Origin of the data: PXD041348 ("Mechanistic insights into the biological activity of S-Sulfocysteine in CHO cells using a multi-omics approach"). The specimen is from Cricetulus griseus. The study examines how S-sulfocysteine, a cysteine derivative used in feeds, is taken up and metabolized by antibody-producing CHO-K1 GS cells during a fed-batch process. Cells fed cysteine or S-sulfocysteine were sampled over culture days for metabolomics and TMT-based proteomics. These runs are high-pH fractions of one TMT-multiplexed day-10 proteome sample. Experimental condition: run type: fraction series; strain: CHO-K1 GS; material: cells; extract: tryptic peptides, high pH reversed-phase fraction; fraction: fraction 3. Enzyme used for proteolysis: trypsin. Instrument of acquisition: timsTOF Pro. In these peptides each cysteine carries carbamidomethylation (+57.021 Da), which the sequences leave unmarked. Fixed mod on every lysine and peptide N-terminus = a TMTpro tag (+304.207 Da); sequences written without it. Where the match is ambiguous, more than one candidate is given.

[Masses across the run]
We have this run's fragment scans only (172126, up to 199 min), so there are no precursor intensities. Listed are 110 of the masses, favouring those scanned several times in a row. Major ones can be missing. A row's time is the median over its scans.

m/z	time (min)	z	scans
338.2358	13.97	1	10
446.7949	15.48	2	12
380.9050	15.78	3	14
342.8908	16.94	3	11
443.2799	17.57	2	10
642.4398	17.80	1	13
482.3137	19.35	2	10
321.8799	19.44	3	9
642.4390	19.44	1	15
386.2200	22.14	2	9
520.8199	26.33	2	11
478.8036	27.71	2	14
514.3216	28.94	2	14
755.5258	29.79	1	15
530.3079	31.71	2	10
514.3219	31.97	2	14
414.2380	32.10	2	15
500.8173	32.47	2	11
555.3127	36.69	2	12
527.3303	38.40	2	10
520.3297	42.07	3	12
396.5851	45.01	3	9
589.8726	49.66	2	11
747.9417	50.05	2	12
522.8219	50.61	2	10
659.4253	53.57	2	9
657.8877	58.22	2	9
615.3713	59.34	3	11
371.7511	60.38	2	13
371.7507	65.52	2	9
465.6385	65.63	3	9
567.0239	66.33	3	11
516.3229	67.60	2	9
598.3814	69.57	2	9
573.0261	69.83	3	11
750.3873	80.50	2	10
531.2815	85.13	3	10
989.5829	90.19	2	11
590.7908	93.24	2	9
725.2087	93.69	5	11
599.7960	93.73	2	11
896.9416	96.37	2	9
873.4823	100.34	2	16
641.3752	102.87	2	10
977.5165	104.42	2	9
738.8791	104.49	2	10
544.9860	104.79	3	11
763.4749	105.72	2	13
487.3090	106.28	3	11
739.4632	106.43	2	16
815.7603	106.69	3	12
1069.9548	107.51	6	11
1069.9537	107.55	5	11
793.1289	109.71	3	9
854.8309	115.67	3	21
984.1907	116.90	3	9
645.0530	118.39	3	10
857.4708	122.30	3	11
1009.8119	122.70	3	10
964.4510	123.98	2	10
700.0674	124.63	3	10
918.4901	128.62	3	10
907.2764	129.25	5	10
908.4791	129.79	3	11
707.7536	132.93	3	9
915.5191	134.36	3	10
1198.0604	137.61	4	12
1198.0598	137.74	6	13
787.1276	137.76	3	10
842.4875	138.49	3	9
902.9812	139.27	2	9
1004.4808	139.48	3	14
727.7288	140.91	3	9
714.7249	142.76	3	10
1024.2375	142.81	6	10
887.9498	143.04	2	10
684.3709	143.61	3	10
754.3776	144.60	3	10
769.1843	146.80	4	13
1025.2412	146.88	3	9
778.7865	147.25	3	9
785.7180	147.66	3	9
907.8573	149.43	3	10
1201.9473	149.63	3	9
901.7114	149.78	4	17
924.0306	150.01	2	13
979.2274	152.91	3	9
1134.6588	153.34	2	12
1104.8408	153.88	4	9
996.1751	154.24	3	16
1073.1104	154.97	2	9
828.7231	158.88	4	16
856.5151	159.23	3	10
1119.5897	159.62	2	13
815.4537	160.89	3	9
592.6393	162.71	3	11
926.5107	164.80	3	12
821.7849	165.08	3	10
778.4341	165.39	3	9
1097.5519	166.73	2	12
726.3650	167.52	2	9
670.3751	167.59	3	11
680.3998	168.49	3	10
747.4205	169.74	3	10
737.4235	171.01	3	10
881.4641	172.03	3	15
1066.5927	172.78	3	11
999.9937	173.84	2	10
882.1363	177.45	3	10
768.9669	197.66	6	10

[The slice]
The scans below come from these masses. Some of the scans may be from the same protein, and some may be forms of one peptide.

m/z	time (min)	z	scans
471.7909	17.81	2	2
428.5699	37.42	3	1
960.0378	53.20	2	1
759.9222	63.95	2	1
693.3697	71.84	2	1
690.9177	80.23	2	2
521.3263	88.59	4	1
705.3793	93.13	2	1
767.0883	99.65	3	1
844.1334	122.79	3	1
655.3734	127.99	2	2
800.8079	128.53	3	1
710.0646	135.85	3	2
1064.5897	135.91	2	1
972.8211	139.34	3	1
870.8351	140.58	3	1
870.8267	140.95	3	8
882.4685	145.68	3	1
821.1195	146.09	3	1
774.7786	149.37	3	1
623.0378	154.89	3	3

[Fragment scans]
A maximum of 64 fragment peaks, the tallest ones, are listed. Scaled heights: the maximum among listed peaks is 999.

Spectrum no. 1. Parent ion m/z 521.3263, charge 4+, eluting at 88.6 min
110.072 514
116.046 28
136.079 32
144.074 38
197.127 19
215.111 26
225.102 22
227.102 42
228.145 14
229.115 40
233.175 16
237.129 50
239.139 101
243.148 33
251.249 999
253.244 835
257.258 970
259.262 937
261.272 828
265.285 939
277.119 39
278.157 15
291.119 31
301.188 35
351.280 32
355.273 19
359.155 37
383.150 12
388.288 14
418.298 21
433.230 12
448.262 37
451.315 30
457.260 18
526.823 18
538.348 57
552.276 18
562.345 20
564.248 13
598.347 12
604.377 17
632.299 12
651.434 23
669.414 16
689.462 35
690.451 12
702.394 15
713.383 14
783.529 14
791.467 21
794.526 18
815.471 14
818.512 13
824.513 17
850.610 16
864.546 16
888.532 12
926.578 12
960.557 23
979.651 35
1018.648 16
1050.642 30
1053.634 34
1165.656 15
Fragment assignments: {"y1 +K": 451.315, "y2 +S": 538.348, "y3 +I": 651.434, "b1 +I": 418.298, "b2 +K": 850.610, "b3 +E": 979.651, "b5 2+ +LD": 604.377, "immonium H": 110.072}
First choice: IKELDHSISK (prob. 90%)

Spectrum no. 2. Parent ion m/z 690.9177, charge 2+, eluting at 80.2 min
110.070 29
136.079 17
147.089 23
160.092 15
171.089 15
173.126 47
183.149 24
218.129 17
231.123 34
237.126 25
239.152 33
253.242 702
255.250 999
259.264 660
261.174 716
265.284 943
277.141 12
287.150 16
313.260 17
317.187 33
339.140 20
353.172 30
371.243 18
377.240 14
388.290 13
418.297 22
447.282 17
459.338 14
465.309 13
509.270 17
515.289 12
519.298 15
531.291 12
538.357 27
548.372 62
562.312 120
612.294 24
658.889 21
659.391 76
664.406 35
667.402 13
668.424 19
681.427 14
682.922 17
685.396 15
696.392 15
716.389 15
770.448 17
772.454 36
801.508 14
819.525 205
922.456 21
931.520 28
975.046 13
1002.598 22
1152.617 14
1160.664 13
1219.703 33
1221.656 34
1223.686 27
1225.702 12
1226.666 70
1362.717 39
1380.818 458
Fragment assignments: {"y2 +SK": 538.357, "y5 +PIA": 819.525, "b2 +QE": 562.312, "b4 +PI": 772.454, "y5-H2O": 801.508}
First choice: QEPIASK (prob. 90%)

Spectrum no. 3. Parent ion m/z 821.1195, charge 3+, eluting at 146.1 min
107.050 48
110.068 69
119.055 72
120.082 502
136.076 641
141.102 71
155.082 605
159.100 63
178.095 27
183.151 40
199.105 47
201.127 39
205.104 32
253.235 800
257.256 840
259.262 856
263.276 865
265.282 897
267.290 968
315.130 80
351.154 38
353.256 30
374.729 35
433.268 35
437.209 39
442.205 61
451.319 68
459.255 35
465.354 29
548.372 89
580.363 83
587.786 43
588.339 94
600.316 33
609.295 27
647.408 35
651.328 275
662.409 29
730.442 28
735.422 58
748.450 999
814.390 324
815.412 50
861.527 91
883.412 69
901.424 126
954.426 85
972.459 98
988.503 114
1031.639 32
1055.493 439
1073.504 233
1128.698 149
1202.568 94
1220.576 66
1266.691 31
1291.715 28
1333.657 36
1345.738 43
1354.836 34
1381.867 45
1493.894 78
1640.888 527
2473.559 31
Fragment assignments: {"y1 +K": 451.319, "y2 +E": 580.363, "y4 +PA": 748.450, "y4 2+": 374.729, "y5 +I": 861.527, "y7 +GL": 1031.639, "y8 +P": 1128.698, "b4": 651.328, "b5 +Y": 814.390, "b6 +S": 901.424, "b7 +A": 972.459, "b8 +T": 1073.504, "b9 +F": 1220.576, "b10 +L": 1333.657, "y4-H2O": 730.442, "b6-H2O": 883.412, "b8-H2O": 1055.493, "b9-H2O": 1202.568, "immonium F": 120.082, "immonium Y": 136.076}
First choice: SSGDYSATFLPGLIPAEK (prob. 99%)

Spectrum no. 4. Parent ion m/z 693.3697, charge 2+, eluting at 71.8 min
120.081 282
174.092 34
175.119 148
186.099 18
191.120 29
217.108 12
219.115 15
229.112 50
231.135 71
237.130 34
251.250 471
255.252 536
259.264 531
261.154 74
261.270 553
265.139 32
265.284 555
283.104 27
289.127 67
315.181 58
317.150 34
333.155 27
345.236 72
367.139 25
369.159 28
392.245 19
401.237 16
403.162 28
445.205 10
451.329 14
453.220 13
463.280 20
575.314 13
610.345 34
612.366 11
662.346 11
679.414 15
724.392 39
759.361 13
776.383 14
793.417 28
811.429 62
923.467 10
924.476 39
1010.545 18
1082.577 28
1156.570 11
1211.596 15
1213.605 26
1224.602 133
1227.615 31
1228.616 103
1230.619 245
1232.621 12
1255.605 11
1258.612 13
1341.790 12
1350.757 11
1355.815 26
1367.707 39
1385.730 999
Fragment assignments: {"y1 +R": 175.119, "y5": 575.314, "y6 +S": 662.346, "y7 +N": 776.383, "y8 +F": 923.467, "b1 +S": 392.245, "b2 +A": 463.280, "b3 +F": 610.345, "b4 +N": 724.392, "b5 +S": 811.429, "b8 +ISA": 1082.577, "y4-NH3": 445.205, "y7-NH3": 759.361, "y8-H2O 2+": 453.220, "b5-H2O": 793.417, "parent": 1385.730, "immonium F": 120.081}
First choice: SAFNSISAER (prob. 90%)

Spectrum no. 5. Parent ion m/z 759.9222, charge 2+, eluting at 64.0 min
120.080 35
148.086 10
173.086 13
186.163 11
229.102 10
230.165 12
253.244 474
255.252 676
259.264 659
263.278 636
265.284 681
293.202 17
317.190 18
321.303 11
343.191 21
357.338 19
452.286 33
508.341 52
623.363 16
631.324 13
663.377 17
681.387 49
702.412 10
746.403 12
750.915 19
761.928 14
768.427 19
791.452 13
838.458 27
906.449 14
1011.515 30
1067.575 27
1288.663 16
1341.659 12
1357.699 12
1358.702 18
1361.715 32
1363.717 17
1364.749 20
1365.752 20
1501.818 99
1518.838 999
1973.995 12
Fragment assignments: {"y2 +GK": 508.341, "y3 +N[+0.9840]": 623.363, "y5 +SQ": 838.458, "y7 +TQ": 1067.575, "b1 +F": 452.286, "b3 +TQ": 681.387, "b4 +S": 768.427, "b6 +QN[+0.9840]": 1011.515, "b3-H2O": 663.377, "parent-H2O 2+": 750.915, "parent": 1518.838, "immonium F": 120.080}
First choice: FTQSQN[+0.9840]GK (prob. 70%)

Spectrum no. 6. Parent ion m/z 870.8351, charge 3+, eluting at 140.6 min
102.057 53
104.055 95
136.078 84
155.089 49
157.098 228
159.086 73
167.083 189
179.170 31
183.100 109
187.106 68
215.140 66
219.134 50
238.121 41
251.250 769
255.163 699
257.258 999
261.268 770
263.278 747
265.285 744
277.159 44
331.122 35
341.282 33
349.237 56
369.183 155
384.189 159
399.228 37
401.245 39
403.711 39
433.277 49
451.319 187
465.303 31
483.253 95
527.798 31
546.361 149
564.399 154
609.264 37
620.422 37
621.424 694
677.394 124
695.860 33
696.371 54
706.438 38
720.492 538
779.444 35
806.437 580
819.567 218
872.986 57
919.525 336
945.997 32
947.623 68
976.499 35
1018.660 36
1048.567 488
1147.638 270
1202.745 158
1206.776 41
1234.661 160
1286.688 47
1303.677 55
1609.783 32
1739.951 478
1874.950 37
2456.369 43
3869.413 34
Fragment assignments: {"y1 +K": 451.319, "y2 +L": 564.399, "y3 +G": 621.424, "y4 +V": 720.492, "y5 +V": 819.567, "y6 +Q": 947.623, "y7 +A": 1018.660, "y9 +PS": 1202.745, "b1 +Q": 433.277, "b2 +L": 546.361, "b3 +M": 677.394, "b4 +E": 806.437, "b5 +L": 919.525, "b6 +E": 1048.567, "b7 +V": 1147.638, "b8 +S": 1234.661, "b9-H2O": 1303.677, "internal PSAQ": 384.189, "internal PSAQV": 483.253, "immonium M": 104.055}
First choice: QLMELEVSSSPSAQVVGLK (prob. 90%)

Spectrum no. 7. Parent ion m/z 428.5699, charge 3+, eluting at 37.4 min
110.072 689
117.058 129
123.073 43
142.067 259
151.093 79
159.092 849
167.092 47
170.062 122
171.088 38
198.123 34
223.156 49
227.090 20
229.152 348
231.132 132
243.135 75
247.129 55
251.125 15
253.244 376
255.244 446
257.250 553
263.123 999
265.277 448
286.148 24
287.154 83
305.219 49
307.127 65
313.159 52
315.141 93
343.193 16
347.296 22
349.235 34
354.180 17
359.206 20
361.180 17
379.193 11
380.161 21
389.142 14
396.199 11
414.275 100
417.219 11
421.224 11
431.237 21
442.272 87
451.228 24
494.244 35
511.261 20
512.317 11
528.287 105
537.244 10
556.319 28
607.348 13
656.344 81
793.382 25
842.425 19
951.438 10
Fragment assignments: {"y3 +QQR": 431.237, "y4 +P": 528.287, "y6 +GA": 656.344, "y7 +W": 842.425, "b1 +H": 442.272, "b3 2+ +WG": 343.193, "y2-NH3": 286.148, "y4-NH3": 511.261, "a1": 414.275, "immonium H": 110.072, "immonium W": 159.092}
First choice: HWGAPQQR (prob. 98%)

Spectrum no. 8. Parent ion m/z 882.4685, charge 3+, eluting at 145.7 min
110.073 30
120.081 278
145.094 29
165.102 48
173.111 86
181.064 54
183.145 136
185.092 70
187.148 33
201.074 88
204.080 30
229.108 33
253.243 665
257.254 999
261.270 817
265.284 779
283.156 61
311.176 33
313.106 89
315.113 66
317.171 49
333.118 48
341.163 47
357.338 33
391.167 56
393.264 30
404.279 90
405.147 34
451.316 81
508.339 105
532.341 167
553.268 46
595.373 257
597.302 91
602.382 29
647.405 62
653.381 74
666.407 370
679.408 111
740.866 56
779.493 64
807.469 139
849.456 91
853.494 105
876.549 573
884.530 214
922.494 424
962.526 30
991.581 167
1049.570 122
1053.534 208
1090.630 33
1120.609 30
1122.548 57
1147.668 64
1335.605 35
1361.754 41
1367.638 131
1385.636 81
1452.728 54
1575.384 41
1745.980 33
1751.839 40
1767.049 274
Fragment assignments: {"y1 +K": 451.316, "y2 +G": 508.339, "y3 +S": 595.373, "y4 +A": 666.407, "y5 +L": 779.493, "y6 +P": 876.549, "y7 +D": 991.581, "y8 +V": 1090.630, "y9 +G": 1147.668, "b1 +V": 404.279, "b2 +Q": 532.341, "b3 +F": 679.408, "b4 +Q": 807.469, "b5 +D": 922.494, "b6 +M": 1053.534, "b9 +CAT": 1385.636, "b9-H2O": 1367.638, "b13-H2O": 1751.839, "immonium F": 120.081}
First choice: VQFQDMCATIGVDPLASGK (prob. 99%)
Probably mixed in: TQLSDLSAQLENSVSLSDK [z=3] - b3 647.405, y3 653.381, y5 853.494, b8 1120.609, b10 1361.754

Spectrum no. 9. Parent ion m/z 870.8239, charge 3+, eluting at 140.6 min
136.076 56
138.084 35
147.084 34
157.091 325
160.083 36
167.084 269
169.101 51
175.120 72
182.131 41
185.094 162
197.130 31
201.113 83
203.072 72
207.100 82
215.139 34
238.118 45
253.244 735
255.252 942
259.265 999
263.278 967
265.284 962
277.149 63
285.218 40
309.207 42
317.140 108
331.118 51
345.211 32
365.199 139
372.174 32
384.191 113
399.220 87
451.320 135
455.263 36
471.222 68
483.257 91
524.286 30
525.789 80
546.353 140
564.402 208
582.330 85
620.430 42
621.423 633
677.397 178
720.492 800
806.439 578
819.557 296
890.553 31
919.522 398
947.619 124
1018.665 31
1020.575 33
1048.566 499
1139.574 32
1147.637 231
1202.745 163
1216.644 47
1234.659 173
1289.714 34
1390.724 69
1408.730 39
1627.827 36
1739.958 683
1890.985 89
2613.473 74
Same precursor as scan 6 and at about the same time. The peaks in common include that scan's y1, y2, y3, y4, y5, y6, y7 and y9.
Fragment assignments: {"y1 +K": 451.320, "y2 +L": 564.402, "y3 +G": 621.423, "y4 +V": 720.492, "y5 +V": 819.557, "y6 +Q": 947.619, "y7 +A": 1018.665, "y9 +PS": 1202.745, "b2 +QL": 546.353, "b3 +M": 677.397, "b4 +E": 806.439, "b5 +L": 919.522, "b6 +E": 1048.566, "b7 +V": 1147.637, "b8 +S": 1234.659, "b10 +SS": 1408.730, "b15": 1890.985, "b8-H2O": 1216.644, "b10-H2O": 1390.724, "a6": 1020.575, "internal ELE": 372.174, "internal PSAQV": 483.257}
First choice: QLMELEVSSSPSAQVVGLK (prob. 99%)

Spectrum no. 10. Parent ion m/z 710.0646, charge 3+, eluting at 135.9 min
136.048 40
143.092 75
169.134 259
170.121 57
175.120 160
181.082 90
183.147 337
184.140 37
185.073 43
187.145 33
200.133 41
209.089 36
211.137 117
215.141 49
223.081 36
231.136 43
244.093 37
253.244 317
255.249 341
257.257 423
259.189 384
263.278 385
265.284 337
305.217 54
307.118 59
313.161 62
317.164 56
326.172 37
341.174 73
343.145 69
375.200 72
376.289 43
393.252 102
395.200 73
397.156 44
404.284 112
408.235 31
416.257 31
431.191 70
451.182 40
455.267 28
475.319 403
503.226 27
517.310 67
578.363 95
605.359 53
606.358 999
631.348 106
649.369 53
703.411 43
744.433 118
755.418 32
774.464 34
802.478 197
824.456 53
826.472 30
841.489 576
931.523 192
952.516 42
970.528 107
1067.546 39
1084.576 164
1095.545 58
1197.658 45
Fragment assignments: {"y1 +R": 175.120, "y3 +LQ": 416.257, "y4 +T": 517.310, "y5 +N": 631.348, "y6 +L": 744.433, "y7 +P": 841.489, "y8 +E": 970.528, "y9 +N": 1084.576, "y10 +L": 1197.658, "b1 +V": 404.284, "b2 +A": 475.319, "b3 +M": 606.358, "b4 +P": 703.411, "b5 +V": 802.478, "b6 +E": 931.523, "y7-NH3": 824.456, "y8-H2O": 952.516, "y9-NH3": 1067.546, "a1": 376.289, "a3": 578.363, "internal NE": 244.093, "internal PVE": 326.172}
First choice: VAMPVELNEPLNTLQR (prob. 99%)

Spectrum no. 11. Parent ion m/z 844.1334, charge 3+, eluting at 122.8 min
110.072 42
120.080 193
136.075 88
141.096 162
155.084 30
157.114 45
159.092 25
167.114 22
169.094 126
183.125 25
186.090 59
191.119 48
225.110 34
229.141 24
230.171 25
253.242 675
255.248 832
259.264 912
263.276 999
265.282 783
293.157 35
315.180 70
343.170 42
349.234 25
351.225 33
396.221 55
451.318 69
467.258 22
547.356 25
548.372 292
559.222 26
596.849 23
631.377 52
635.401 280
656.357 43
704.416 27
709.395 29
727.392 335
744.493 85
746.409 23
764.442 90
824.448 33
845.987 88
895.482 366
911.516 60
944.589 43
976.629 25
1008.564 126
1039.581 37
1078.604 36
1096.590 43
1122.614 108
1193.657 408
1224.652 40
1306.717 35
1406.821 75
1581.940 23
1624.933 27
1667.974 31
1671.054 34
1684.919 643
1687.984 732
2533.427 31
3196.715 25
Fragment assignments: {"y1 +K": 451.318, "y2 +P": 548.372, "y3 +S": 635.401, "y4 +E": 764.442, "y5 +F": 911.516, "y7 +GA": 1039.581, "y8 +G": 1096.590, "y9 +Q": 1224.652, "b3 +TYS": 656.357, "b4 +A": 727.392, "b5 +P": 824.448, "b6 +A": 895.482, "b7 +I": 1008.564, "b8 +N": 1122.614, "b9 +A": 1193.657, "b10 +I": 1306.717, "b4-H2O": 709.395, "internal PAIN": 396.221, "internal PAINA": 467.258, "immonium F": 120.080, "immonium Y": 136.075}
First choice: TYSAPAINAIQGGAFESPK (prob. 99%)

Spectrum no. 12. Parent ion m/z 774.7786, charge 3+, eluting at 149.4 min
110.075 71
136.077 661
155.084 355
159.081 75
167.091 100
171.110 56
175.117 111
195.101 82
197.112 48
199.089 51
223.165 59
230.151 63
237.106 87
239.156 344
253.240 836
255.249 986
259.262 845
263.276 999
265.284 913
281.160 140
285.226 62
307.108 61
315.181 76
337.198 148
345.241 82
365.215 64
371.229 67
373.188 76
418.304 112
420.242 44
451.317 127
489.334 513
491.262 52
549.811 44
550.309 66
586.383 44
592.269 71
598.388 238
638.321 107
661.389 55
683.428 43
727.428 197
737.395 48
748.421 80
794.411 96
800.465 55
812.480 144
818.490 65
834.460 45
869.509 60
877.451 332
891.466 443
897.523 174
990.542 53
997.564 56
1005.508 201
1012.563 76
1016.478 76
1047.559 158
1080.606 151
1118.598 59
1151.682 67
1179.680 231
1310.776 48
Fragment assignments: {"y1 +K": 451.317, "y2 +F": 598.388, "y3 +E": 727.428, "y5 +GL": 897.523, "y6 +D": 1012.563, "b1 +L": 418.304, "b2 +A": 489.334, "b3 +P": 586.383, "b4 +P": 683.428, "b5 +E": 812.480, "b6 +G": 869.509, "b7 +Q": 997.564, "b10 +TVL": 1310.776, "b8-H2O": 1080.606, "b9-H2O": 1179.680}
First choice: LAPPEGQTVLDGLEFK (prob. 99%)

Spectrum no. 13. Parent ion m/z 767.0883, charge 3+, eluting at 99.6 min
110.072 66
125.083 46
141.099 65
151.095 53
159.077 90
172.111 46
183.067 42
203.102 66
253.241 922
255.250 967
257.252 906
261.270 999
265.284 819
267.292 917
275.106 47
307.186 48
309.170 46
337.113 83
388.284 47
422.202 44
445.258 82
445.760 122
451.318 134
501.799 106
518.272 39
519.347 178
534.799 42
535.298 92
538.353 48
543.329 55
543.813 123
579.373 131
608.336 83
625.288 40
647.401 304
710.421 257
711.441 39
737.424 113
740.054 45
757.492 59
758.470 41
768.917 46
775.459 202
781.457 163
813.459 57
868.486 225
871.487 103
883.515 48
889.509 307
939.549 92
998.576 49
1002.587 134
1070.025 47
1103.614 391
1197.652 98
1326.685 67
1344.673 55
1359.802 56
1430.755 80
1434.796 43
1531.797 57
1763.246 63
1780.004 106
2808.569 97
Fragment assignments: {"y1 +K": 451.318, "y2 +Q": 579.373, "y3 +M": 710.421, "y4 +A": 781.457, "y5 +S": 868.486, "b2 +TI": 519.347, "b3 +Q": 647.401, "b4 +Q": 775.459, "b5 +N": 889.509, "b6 +I": 1002.587, "b5-H2O": 871.487}
First choice: TIQQNITEQASAMQK (prob. 99%)

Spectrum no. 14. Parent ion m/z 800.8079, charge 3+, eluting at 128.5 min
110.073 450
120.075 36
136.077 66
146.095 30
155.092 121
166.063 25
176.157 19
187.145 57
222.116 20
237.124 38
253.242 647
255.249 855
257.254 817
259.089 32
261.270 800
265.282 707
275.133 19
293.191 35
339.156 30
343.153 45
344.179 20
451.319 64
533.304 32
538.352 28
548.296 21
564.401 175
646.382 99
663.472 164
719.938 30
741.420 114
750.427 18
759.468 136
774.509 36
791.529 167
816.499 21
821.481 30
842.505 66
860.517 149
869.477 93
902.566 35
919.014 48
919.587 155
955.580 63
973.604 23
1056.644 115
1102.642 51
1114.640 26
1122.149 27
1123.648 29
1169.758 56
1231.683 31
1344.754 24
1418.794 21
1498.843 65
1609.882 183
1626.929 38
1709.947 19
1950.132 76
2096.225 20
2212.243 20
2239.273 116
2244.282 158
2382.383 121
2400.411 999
Fragment assignments: {"y1 +K": 451.319, "y2 +L": 564.401, "y3 +V": 663.472, "y4 +Q": 791.529, "y5 +Q": 919.587, "y6 +H": 1056.644, "y11 2+": 821.481, "b3 +NGG": 533.304, "b4 +L": 646.382, "b5 +I": 759.468, "b6 +T": 860.517, "b7 +L": 973.604, "b8 +E": 1102.642, "b9 +E": 1231.683, "b10 +L": 1344.754, "b11 2+ +H": 741.420, "b12 +Q": 1609.882, "b13 2+ +Q": 869.477, "b14 2+ +V": 919.014, "y4-NH3": 774.509, "y5-NH3": 902.566, "b6-H2O": 842.505, "b7-H2O": 955.580, "parent": 2400.411, "internal TLE": 344.179, "immonium H": 110.073}
First choice: NGGLITLEELHQQVLK (prob. 99%)

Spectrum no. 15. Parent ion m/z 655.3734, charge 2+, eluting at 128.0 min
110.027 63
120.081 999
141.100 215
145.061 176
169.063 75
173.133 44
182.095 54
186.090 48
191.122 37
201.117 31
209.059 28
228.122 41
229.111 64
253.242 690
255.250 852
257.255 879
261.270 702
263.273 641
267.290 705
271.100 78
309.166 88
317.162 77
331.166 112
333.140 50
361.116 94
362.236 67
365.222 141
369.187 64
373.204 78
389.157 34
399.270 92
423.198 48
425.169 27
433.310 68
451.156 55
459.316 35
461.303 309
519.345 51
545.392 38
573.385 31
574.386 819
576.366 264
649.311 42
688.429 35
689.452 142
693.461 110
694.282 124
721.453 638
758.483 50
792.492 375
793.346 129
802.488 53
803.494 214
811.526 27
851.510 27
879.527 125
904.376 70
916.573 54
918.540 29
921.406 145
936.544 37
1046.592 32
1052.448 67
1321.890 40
Fragment assignments: no ion series assigned
First choice: unknown

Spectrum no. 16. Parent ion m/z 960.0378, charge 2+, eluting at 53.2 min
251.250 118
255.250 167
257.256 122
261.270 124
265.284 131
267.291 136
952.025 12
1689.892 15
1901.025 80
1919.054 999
Fragment assignments: {"parent": 1919.054}
First choice: HNLQNNDSQLK (prob. 60%)

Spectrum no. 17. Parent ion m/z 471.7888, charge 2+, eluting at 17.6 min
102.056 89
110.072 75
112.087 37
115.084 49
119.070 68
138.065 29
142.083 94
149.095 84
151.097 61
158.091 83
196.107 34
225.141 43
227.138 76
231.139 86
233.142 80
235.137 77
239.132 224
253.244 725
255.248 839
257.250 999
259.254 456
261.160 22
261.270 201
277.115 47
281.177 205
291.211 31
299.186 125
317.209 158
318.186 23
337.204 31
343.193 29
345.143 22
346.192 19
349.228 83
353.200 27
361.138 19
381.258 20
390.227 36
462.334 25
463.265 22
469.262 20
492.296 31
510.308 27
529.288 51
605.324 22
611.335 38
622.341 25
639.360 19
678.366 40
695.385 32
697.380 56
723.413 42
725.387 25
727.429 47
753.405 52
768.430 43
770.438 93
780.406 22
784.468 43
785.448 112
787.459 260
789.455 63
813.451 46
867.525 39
Fragment assignments: no ion series assigned
First choice: no confident match

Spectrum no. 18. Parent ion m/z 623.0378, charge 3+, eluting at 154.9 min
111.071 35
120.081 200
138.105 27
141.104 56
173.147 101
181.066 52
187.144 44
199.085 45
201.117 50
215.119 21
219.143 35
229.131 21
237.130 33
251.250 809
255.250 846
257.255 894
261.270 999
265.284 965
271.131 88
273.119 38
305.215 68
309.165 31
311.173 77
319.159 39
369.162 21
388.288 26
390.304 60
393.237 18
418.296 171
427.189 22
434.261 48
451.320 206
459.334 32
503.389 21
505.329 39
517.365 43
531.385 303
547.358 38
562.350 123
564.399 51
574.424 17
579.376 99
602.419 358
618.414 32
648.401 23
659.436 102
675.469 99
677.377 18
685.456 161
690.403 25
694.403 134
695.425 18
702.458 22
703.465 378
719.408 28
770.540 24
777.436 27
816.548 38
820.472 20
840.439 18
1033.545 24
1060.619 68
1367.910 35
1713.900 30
Fragment assignments: {"y1 +K": 451.320, "y2 +Q": 579.376, "y3 +D": 694.403, "b1 +I": 418.296, "b2 +L": 531.385, "b3 +A": 602.419, "b4 +T": 703.465, "b5 +I": 816.548, "b7 +ED": 1060.619, "y2-NH3": 562.350, "y3-NH3": 677.377, "y6-H2O": 1033.545, "b4-H2O": 685.456, "a1": 390.304, "a2": 503.389, "a3": 574.424, "a4": 675.469, "tag ion": 305.215}
First choice: ILATIEDLDQK (prob. 99%)

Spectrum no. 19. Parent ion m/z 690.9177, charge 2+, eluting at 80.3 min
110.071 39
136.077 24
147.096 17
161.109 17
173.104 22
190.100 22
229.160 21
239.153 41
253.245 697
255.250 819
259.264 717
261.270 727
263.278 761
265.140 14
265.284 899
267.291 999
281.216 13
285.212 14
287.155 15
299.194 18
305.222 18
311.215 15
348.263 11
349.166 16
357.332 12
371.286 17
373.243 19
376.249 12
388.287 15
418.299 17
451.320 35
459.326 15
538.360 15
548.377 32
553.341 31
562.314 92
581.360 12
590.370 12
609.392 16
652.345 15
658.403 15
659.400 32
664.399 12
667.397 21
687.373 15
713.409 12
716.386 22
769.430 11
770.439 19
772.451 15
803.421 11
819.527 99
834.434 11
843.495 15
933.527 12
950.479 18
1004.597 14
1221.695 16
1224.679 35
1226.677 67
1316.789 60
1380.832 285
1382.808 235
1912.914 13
The same precursor as scan 2 and at about the same time. The peaks in common include scan 2's b2, b4, y2 and y5.
Fragment assignments: {"y1 +K": 451.320, "y2 +S": 538.360, "y3 +A": 609.392, "y5 +PI": 819.527, "b2 +QE": 562.314, "b4 +PI": 772.451, "b5 +A": 843.495, "parent": 1380.832}
First choice: QEPIASK (prob. 90%)

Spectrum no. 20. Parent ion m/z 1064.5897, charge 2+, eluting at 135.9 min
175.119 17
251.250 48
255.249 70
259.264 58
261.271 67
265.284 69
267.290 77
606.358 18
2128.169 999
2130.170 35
Fragment assignments: {"y1 +R": 175.119, "b3 +VAM": 606.358, "parent": 2128.169}
First choice: VAMPVELNEPLNTLQR (prob. 60%)

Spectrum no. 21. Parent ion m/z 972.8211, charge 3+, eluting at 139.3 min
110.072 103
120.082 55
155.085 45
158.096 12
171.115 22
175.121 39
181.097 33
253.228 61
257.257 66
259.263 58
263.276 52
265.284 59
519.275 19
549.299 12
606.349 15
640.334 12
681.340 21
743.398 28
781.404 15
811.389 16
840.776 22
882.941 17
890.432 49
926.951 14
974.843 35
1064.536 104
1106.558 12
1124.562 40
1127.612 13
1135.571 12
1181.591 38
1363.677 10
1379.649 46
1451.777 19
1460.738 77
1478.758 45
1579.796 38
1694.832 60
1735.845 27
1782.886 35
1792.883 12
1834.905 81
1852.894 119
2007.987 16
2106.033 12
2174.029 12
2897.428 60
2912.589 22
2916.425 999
Fragment assignments: {"y1 +R": 175.121, "y5": 549.299, "y7 +FD": 811.389, "y10 +PGV": 1064.536, "y11 +A": 1135.571, "y17": 1735.845, "y18 +G": 1792.883, "y21 +FFS": 2174.029, "b3 +DVS": 606.349, "b4 +H": 743.398, "b6 2+ +FF": 519.275, "b7 +S": 1124.562, "b8 +G": 1181.591, "b11 +PTV": 1478.758, "b12 +T": 1579.796, "b13 +D": 1694.832, "b15 +SA": 1852.894, "b15 2+": 926.951, "b18 +PGV": 2106.033, "b7-H2O": 1106.558, "b10-H2O 2+": 681.340, "b11-H2O": 1460.738, "b12-H2O 2+": 781.404, "b15-H2O": 1834.905, "parent": 2916.425, "immonium H": 110.072, "immonium F": 120.082}
First choice: DVSHFFSGPTVTDSAPGVFDSISSR (prob. 99%)

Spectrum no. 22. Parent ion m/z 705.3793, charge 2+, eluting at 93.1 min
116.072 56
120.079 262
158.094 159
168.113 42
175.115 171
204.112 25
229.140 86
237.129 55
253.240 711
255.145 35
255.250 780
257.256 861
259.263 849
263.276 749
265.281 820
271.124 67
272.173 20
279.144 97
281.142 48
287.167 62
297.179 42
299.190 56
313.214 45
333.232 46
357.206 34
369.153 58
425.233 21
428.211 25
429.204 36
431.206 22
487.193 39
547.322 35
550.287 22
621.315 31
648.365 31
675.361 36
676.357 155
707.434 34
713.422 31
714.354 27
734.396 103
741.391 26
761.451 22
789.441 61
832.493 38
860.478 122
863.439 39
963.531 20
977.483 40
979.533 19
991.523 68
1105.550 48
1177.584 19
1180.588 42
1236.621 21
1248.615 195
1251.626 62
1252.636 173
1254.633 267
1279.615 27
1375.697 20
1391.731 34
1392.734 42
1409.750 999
Fragment assignments: {"y2 +PR": 272.173, "y4 +MF": 550.287, "y5 +A": 621.315, "y6 +I": 734.396, "y7 +E": 863.439, "y8 +N": 977.483, "b2 +QN": 547.322, "b3 +E": 676.357, "b4 +I": 789.441, "b5 +A": 860.478, "b6 +M": 991.523, "y1-NH3": 158.094, "y2-NH3": 255.145, "a3": 648.365, "a4": 761.451, "parent": 1409.750, "immonium F": 120.079}
First choice: QNEIAMFPR (prob. 90%)

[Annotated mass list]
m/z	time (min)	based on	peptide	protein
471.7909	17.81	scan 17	unknown	-
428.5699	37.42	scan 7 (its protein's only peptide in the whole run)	HWGAPQQR	Pex16 (rests on one peptide)
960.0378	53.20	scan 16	HNLQNNDSQLK (uncertain)	Smc2, if the peptide is right
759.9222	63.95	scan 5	FTQSQN[+0.9840]GK (uncertain)	Smc2, if the peptide is right
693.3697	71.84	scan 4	SAFNSISAER	Osbpl3
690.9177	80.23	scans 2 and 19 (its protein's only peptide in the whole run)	QEPIASK	Dtl (rests on one peptide)
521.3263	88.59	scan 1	IKELDHSISK	Smc2
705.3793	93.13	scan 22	QNEIAMFPR	Osbpl3
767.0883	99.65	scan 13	TIQQNITEQASAMQK	Vcpip1
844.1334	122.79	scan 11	TYSAPAINAIQGGAFESPK	Osbpl3
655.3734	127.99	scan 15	unknown	-
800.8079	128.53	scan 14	NGGLITLEELHQQVLK	Snf8
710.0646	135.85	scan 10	VAMPVELNEPLNTLQR	Osbpl3
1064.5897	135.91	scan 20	VAMPVELNEPLNTLQR (uncertain)	Osbpl3, if the peptide is right
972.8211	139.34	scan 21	DVSHFFSGPTVTDSAPGVFDSISSR	Osbpl3
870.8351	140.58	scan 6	QLMELEVSSSPSAQVVGLK	Osbpl3
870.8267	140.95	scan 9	QLMELEVSSSPSAQVVGLK	Osbpl3
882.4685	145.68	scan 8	VQFQDMCATIGVDPLASGK	Snf8
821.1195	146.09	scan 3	SSGDYSATFLPGLIPAEK	Vcpip1
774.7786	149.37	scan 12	LAPPEGQTVLDGLEFK	Smc2
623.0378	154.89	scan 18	ILATIEDLDQK	Smc2

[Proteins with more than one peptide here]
- Scans 1, 12 and 18: 3 peptides of Structural maintenance of chromosomes protein (Smc2, A0A9J7JAN7). These scans cover residues 910-919, 1015-1025 and 1056-1071 of its 1191 residues. Scans 5 and 16 may belong here too.
- Scans 3 and 13: 2 peptides of Deubiquitinating protein VCPIP1 (Vcpip1, A0A8C2LPT1). These scans cover residues 313-330 and 714-728 of its 1221 residues.
- Scans 4, 6, 9, 10, 11, 21 and 22: 6 peptides of Oxysterol-binding protein (Osbpl3, A0A8C2MEM6). These scans cover residues 148-181, 248-266, 348-357, 362-380 and 542-557 of its 886 residues. Scan 20 may belong here too.
- Scans 8 and 14: 2 peptides of Vacuolar-sorting protein SNF8 (Snf8, G3HJN4). These scans cover residues 66-84 and 115-130 of its 258 residues.